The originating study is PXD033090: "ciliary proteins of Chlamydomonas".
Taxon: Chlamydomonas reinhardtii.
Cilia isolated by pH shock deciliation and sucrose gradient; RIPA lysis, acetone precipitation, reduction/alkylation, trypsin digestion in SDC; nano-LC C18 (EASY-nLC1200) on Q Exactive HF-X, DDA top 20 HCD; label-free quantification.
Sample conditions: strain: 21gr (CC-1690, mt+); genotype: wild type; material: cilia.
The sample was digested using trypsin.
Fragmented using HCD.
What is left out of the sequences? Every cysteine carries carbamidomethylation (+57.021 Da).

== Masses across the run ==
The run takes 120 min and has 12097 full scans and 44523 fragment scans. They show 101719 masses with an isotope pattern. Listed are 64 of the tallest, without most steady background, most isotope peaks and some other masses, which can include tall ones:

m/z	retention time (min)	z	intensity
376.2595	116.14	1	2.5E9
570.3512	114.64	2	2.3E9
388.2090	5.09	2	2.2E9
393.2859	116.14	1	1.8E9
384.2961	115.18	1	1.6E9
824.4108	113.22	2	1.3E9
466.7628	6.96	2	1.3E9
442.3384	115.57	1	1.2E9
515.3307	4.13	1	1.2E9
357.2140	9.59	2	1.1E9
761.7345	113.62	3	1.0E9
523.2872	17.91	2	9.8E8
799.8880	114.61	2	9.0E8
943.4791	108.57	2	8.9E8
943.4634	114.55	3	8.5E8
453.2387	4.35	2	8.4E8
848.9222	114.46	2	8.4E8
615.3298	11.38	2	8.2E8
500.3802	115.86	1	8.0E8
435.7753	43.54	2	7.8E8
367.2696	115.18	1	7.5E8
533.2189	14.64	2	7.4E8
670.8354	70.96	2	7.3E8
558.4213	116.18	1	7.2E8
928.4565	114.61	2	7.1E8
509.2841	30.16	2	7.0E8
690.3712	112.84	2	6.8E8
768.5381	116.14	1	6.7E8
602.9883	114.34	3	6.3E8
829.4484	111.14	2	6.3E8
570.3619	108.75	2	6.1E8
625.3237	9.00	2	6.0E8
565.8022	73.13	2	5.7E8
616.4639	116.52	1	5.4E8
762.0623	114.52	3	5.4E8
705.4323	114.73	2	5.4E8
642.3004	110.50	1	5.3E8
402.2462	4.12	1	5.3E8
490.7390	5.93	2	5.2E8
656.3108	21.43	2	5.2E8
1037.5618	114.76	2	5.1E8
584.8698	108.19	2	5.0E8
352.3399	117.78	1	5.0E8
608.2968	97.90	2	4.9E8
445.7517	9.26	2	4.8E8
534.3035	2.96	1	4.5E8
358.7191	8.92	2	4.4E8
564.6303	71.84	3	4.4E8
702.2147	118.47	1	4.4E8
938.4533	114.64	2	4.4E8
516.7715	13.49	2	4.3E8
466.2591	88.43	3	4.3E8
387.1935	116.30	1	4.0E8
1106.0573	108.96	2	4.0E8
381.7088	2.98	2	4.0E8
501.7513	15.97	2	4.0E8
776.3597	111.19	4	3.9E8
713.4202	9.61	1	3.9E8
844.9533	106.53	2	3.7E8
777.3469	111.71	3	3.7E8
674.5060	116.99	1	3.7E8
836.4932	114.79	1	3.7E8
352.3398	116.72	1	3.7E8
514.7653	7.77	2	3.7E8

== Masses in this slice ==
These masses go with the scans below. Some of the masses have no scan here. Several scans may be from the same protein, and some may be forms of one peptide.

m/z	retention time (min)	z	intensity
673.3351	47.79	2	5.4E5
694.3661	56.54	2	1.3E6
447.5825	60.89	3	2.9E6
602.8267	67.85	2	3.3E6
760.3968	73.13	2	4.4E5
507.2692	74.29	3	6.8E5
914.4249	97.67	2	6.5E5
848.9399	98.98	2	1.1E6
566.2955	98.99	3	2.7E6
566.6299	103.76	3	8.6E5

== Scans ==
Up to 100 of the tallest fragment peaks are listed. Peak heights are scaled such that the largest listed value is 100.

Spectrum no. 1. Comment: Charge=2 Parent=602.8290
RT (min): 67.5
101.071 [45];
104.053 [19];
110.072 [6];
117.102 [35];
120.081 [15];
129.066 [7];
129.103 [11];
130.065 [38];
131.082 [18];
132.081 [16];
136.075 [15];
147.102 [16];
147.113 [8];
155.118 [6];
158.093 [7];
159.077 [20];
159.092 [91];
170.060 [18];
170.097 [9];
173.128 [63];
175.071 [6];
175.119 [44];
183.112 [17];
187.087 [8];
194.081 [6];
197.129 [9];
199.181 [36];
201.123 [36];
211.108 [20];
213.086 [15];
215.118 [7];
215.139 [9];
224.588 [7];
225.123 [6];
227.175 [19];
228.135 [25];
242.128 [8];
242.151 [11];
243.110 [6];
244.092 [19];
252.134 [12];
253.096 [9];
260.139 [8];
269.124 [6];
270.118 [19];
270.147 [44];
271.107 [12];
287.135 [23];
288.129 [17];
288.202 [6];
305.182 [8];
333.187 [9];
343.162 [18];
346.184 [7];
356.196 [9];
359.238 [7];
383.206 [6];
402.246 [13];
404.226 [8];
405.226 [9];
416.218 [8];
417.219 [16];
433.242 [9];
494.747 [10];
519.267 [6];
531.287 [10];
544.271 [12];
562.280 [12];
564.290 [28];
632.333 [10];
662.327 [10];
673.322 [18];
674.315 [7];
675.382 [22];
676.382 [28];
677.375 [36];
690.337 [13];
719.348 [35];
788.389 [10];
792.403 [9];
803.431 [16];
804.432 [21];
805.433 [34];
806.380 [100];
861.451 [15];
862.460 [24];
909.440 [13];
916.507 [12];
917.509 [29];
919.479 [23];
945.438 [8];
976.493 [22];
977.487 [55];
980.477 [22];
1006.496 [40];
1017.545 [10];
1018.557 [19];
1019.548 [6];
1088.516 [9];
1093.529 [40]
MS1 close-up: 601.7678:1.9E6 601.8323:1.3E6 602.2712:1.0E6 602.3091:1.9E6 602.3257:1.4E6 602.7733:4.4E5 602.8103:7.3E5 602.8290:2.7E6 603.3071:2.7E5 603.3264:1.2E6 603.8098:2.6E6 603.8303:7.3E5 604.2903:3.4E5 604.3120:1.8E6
Plausible peptides:
#1 SAQIQLFAGNR, 90%
Protein: Intraflagellar transport protein 80 (CHLRE_03g204150v5, A5Z0S9)
Identified fragments: 175.12 -> y(1), 346.18 -> y(3), 417.22 -> y(4), 564.29 -> y(5), 677.38 -> y(6), 805.43 -> y(7), 159.08 -> b(2), 287.14 -> b(3), 158.09 -> y(1)-NH3, 269.12 -> b(3)-H2O, 131.08 -> a(2), 101.07 -> Q immonium, 120.08 -> F immonium
Apparently also in the isolation window: ISSLSGMENLR (2+, m/z 603.81): 201.12 -> b(2), 288.20 -> y(2), 402.25 -> y(3), 531.29 -> y(4), 662.33 -> y(5), 719.35 -> y(6), 806.38 -> y(7), 1006.50 -> y(9), 1093.53 -> y(10)

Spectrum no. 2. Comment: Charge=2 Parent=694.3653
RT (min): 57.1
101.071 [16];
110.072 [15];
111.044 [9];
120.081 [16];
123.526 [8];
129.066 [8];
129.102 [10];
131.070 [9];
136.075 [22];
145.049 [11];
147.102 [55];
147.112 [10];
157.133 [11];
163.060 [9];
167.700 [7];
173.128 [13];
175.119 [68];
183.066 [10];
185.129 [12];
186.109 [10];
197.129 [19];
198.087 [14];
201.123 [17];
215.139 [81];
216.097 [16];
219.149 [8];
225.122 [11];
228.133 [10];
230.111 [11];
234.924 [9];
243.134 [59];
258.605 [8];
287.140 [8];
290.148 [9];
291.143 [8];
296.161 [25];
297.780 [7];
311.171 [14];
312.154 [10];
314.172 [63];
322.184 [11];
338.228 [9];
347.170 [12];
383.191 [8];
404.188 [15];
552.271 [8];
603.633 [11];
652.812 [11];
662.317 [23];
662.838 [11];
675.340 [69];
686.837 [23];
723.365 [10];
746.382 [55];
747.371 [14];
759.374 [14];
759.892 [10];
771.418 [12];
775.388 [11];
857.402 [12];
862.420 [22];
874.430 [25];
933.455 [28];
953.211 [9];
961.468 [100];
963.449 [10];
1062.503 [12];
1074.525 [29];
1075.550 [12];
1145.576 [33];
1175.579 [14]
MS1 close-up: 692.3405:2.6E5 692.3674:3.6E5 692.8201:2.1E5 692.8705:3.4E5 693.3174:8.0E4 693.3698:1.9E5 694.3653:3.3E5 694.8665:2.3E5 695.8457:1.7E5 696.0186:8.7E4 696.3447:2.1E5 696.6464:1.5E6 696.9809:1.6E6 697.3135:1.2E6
Plausible peptides:
#1 EIALSQAGTINDR, 99%
Protein: Intraflagellar transport protein 80 (CHLRE_03g204150v5, A5Z0S9)
Identified fragments: 175.12 -> y(1), 290.15 -> y(2), 404.19 -> y(3), 675.34 -> y(6), 746.38 -> y(7), 874.43 -> y(8), 961.47 -> y(9), 1145.58 -> y(11), 243.13 -> b(2), 314.17 -> b(3), 857.40 -> y(8)-NH3, 225.12 -> b(2)-H2O, 296.16 -> b(3)-H2O, 215.14 -> a(2), 129.07 -> int. AG, 157.13 -> int. IA-CO, 173.13 -> int. LS-CO, 185.13 -> int. IA, 198.09 -> int. SQ-H2O, 201.12 -> int. LS, 216.10 -> int. SQ, 228.13 -> int. IN, 230.11 -> int. AGT, 101.07 -> Q immonium

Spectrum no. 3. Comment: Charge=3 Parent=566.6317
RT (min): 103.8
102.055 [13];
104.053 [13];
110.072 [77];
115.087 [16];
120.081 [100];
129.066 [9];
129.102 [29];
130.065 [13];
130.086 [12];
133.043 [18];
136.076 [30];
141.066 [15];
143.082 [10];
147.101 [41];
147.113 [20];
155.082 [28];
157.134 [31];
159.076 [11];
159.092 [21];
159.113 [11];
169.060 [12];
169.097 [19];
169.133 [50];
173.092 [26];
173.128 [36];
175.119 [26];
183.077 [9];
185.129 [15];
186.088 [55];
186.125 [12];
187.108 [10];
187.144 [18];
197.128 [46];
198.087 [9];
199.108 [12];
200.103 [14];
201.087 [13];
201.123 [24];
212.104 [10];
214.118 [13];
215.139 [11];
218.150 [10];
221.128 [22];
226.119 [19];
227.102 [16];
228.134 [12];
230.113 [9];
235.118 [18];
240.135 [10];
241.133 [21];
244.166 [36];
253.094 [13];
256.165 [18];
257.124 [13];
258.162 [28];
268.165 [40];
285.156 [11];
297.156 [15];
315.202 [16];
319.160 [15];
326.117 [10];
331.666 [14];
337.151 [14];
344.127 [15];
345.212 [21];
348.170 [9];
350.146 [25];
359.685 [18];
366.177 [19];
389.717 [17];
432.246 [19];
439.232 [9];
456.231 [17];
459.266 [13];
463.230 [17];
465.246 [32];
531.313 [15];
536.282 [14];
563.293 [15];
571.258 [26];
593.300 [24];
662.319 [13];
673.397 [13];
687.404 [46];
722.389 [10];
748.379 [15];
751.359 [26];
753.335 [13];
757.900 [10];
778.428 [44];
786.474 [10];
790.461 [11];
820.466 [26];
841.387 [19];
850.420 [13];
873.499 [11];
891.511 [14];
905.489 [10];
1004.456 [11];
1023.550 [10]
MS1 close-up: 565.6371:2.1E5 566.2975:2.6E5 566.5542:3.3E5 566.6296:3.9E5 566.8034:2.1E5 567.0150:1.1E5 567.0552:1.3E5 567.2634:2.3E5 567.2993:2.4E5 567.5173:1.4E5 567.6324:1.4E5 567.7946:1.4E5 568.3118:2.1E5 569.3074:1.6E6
Plausible peptides:
#1 HDLVAGCASVGVVLGDK picked at isotope +1, 99%
Protein: EF-hand domain-containing protein (CHLRE_10g466650v5, A8I1S7)
Identified fragments: 147.11 -> y(1), 319.16 -> y(3), 432.25 -> y(4), 531.31 -> y(5), 687.40 -> y(7), 786.47 -> y(8), 873.50 -> y(9), 253.09 -> b(2), 366.18 -> b(3), 465.25 -> b(4), 536.28 -> b(5), 593.30 -> b(6), 297.16 -> b(6) 2+, 753.34 -> b(7), 129.10 -> y(1)-H2O, 130.09 -> y(1)-NH3, 348.17 -> b(3)-H2O, 110.07 -> H immonium, 133.04 -> C(cam) immonium

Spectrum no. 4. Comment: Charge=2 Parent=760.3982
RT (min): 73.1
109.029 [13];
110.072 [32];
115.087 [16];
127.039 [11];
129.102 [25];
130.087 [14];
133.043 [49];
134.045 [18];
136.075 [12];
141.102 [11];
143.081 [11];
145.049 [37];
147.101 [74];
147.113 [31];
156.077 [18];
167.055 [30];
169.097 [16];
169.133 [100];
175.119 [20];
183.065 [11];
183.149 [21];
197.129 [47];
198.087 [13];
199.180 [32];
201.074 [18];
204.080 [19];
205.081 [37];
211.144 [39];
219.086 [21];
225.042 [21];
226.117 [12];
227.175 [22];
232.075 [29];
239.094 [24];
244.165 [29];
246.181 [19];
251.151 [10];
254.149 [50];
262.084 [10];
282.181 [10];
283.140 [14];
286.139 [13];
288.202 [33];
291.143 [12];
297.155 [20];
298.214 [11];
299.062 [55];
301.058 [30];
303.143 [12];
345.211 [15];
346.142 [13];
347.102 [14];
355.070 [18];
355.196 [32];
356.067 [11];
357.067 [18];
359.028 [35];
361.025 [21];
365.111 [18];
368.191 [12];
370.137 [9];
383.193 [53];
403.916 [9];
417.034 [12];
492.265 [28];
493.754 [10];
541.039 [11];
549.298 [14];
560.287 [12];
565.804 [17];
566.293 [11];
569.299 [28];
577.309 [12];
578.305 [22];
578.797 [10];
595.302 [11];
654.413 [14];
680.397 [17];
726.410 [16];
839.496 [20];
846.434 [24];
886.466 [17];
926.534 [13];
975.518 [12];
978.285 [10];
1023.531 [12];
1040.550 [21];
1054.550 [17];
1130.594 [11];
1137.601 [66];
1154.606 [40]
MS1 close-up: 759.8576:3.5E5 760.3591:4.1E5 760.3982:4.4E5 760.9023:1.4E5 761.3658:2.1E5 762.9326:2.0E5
Plausible peptides:
#1 PVGEPWQHTLEVK, 99%
Protein: Intraflagellar transport protein 80 (CHLRE_03g204150v5, A5Z0S9)
Identified fragments: 147.11 -> y(1), 246.18 -> y(2), 726.41 -> y(6), 1040.55 -> y(8), 1137.60 -> y(9), 569.30 -> y(9) 2+, 197.13 -> b(2), 254.15 -> b(3), 383.19 -> b(4), 129.10 -> y(1)-H2O, 130.09 -> y(1)-NH3, 355.20 -> y(6)-NH3 2+, 1023.53 -> y(8)-NH3, 169.13 -> a(2), 286.14 -> int. VGE, 110.07 -> H immonium

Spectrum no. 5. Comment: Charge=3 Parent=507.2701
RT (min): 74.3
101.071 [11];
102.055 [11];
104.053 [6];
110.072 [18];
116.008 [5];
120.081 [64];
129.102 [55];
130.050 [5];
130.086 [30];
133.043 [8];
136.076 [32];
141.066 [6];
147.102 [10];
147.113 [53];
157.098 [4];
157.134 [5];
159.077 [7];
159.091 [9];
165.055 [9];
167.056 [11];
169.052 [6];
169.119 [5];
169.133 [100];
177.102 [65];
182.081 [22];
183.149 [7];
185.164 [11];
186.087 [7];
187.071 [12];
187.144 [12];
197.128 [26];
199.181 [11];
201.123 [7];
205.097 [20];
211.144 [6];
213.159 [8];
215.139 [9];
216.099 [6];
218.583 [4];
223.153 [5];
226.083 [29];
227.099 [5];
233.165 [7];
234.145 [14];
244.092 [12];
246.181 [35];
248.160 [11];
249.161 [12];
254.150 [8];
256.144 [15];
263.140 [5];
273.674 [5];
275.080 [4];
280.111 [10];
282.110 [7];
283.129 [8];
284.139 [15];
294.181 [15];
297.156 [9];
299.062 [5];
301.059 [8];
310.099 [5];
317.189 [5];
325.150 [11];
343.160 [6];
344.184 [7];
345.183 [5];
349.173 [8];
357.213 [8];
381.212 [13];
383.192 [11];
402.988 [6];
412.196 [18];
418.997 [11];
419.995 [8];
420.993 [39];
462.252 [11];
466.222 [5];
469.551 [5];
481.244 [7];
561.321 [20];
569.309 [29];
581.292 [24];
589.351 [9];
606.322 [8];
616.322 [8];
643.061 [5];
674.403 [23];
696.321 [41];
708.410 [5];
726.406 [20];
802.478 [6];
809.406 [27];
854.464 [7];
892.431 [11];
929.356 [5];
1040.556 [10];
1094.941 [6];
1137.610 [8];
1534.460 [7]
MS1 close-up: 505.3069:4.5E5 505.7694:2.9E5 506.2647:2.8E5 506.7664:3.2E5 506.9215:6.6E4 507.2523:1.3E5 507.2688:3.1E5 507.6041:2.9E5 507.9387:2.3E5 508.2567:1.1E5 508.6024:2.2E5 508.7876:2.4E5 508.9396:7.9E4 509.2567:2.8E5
The same neutral mass as scan 4, in a different charge state. The peaks in common include scan 4's b(3), b(4), y(1), y(2), y(6), y(8), y(9) and y(9) 2+.
Plausible peptides:
#1 PVGEPWQHTLEVK, 99%
Protein: Intraflagellar transport protein 80 (CHLRE_03g204150v5, A5Z0S9)
Identified fragments: 147.11 -> y(1), 246.18 -> y(2), 589.35 -> y(5), 726.41 -> y(6), 854.46 -> y(7), 1040.56 -> y(8), 1137.61 -> y(9), 569.31 -> y(9) 2+, 197.13 -> b(2), 254.15 -> b(3), 383.19 -> b(4), 466.22 -> b(8) 2+, 129.10 -> y(1)-H2O, 130.09 -> y(1)-NH3, 357.21 -> y(3)-H2O, 708.41 -> y(6)-H2O, 169.13 -> a(2), 344.18 -> int. TLE, 412.20 -> int. PWQ, 101.07 -> Q immonium, 102.06 -> E immonium, 110.07 -> H immonium, 159.09 -> W immonium

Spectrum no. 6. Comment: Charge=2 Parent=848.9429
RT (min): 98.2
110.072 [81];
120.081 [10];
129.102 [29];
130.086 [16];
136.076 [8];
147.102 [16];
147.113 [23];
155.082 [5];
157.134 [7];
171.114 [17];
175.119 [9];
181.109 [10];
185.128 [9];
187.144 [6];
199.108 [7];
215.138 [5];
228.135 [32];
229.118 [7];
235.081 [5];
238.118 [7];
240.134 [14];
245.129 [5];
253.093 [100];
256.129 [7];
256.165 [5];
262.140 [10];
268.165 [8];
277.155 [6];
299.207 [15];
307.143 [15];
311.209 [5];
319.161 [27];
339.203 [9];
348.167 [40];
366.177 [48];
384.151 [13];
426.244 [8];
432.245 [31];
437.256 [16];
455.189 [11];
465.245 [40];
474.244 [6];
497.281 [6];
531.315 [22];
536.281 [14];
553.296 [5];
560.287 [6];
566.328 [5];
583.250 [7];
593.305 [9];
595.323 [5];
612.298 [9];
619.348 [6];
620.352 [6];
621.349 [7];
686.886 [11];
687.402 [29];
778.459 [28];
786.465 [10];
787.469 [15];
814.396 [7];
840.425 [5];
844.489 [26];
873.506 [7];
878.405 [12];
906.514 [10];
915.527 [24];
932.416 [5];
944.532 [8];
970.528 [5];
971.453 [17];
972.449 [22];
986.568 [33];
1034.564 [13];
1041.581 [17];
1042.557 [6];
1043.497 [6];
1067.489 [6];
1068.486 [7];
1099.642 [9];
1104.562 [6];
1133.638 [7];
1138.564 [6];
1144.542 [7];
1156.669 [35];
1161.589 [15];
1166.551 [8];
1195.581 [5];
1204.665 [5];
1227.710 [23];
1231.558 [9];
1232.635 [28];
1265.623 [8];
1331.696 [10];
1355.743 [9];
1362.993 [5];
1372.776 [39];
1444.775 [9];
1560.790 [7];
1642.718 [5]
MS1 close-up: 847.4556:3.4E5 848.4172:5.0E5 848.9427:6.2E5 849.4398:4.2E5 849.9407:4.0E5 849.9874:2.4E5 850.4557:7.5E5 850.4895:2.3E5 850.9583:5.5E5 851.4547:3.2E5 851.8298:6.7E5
Plausible peptides:
#1 HDLVAGCASVGVVLGDK, 99%
Protein: EF-hand domain-containing protein (CHLRE_10g466650v5, A8I1S7)
Identified fragments: 147.11 -> y(1), 262.14 -> y(2), 319.16 -> y(3), 432.25 -> y(4), 531.32 -> y(5), 687.40 -> y(7), 786.47 -> y(8), 873.51 -> y(9), 437.26 -> y(9) 2+, 944.53 -> y(10), 1104.56 -> y(11), 1161.59 -> y(12), 1232.64 -> y(13), 1331.70 -> y(14), 1444.78 -> y(15), 253.09 -> b(2), 366.18 -> b(3), 465.25 -> b(4), 536.28 -> b(5), 593.31 -> b(6), 1067.49 -> b(11), 1166.55 -> b(12), 1265.62 -> b(13), 129.10 -> y(1)-H2O, 130.09 -> y(1)-NH3, 235.08 -> b(2)-H2O, 348.17 -> b(3)-H2O, 1138.56 -> a(12), 840.43 -> precursor-NH3 2+, 171.11 -> int. VA, 228.14 -> int. VAG, 229.12 -> int. DL, 256.17 -> int. VGV, 110.07 -> H immonium, 1068.49 -> b(11) isotope

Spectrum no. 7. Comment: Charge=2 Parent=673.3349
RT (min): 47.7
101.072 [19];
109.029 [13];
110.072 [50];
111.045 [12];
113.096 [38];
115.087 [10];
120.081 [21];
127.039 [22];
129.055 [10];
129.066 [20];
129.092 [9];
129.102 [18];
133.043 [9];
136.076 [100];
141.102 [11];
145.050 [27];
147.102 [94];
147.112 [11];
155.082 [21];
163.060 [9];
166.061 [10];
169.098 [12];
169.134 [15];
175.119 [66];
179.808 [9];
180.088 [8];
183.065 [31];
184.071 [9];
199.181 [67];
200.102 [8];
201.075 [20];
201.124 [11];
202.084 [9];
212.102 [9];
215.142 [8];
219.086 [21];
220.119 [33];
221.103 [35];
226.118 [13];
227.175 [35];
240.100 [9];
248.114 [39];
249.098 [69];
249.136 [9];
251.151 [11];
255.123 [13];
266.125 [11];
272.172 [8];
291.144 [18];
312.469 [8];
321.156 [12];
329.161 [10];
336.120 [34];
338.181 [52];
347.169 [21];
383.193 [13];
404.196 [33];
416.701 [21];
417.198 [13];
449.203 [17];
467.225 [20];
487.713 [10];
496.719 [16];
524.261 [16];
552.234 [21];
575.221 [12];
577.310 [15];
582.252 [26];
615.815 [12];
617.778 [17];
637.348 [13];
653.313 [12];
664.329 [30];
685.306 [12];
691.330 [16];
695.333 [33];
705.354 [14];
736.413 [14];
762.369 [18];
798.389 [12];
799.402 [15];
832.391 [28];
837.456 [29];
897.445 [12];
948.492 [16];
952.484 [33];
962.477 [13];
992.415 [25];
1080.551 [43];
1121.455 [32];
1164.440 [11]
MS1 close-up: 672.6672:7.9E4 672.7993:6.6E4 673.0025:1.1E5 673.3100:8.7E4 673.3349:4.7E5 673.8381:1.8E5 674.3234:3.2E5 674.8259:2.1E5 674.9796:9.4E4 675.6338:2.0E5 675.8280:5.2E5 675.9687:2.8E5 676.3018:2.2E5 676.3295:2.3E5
Plausible peptides:
#1 QHQDTVLWYR, 99%
Protein: Intraflagellar transport protein 80 (CHLRE_03g204150v5, A5Z0S9)
Identified fragments: 175.12 -> y(1), 338.18 -> y(2), 524.26 -> y(3), 637.35 -> y(4), 736.41 -> y(5), 837.46 -> y(6), 952.48 -> y(7), 1080.55 -> y(8), 266.13 -> b(2), 321.16 -> y(2)-NH3, 248.11 -> b(2)-H2O, 249.10 -> b(2)-NH3, 101.07 -> a(1), 664.33 -> precursor-H2O 2+, 110.07 -> H immonium, 136.08 -> Y immonium
Apparently also in the isolation window: LLECHLDEYR (2+, m/z 674.32): 227.18 -> b(2), 467.23 -> y(3), 582.25 -> y(4), 695.33 -> y(5), 832.39 -> y(6)

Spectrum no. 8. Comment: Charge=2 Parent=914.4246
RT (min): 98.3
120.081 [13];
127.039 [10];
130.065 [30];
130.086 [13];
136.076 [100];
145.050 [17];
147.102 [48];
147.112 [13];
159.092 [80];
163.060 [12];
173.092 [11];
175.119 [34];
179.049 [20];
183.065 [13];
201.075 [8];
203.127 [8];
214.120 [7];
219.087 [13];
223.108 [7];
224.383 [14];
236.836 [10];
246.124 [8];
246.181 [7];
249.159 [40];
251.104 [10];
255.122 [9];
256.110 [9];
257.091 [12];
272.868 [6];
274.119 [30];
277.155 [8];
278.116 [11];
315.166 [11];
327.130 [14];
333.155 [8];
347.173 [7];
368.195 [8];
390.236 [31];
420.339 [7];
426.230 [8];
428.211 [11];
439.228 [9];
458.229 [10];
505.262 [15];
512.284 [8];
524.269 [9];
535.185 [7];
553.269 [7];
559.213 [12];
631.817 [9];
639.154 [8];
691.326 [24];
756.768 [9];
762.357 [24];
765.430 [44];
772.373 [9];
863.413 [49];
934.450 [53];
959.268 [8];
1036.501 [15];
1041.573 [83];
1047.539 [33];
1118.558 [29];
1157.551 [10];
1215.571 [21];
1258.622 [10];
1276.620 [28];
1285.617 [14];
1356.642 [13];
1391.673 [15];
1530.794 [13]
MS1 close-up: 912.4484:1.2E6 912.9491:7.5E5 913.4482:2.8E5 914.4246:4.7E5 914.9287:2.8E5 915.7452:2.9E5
Plausible peptides:
#1 WSYDGTALATAGEDGSVK, 99%
Protein: Intraflagellar transport protein 80 (CHLRE_03g204150v5, A5Z0S9)
Identified fragments: 147.11 -> y(1), 246.18 -> y(2), 390.24 -> y(4), 505.26 -> y(5), 691.33 -> y(7), 762.36 -> y(8), 863.41 -> y(9), 934.45 -> y(10), 1047.54 -> y(11), 524.27 -> y(11) 2+, 1118.56 -> y(12), 1276.62 -> y(14), 1391.67 -> y(15), 274.12 -> b(2), 130.09 -> y(1)-NH3, 1258.62 -> y(14)-H2O, 256.11 -> b(2)-H2O, 246.12 -> a(2), 173.09 -> int. TA, 223.11 -> int. SY-CO, 251.10 -> int. SY, 136.08 -> Y immonium, 159.09 -> W immonium

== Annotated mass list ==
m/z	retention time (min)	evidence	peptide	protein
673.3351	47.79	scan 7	QHQDTVLWYR	Intraflagellar transport protein 80 (A5Z0S9)
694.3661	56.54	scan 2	EIALSQAGTINDR	Intraflagellar transport protein 80 (A5Z0S9)
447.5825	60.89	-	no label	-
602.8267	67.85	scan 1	SAQIQLFAGNR	Intraflagellar transport protein 80 (A5Z0S9)
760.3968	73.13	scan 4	PVGEPWQHTLEVK	Intraflagellar transport protein 80 (A5Z0S9)
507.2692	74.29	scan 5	PVGEPWQHTLEVK	Intraflagellar transport protein 80 (A5Z0S9)
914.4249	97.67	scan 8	WSYDGTALATAGEDGSVK	Intraflagellar transport protein 80 (A5Z0S9)
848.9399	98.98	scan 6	HDLVAGCASVGVVLGDK	EF-hand domain-containing protein (A8I1S7)
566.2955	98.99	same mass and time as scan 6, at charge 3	HDLVAGCASVGVVLGDK	EF-hand domain-containing protein (A8I1S7)
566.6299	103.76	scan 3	HDLVAGCASVGVVLGDK picked at isotope +1	EF-hand domain-containing protein (A8I1S7)

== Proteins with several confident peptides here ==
- Scans 1, 2, 4, 5, 7 and 8: 5 peptides of Intraflagellar transport protein 80 (CHLRE_03g204150v5, A5Z0S9). These scans cover residues 112-129, 451-476, 555-565 and 705-714 of its 765 residues.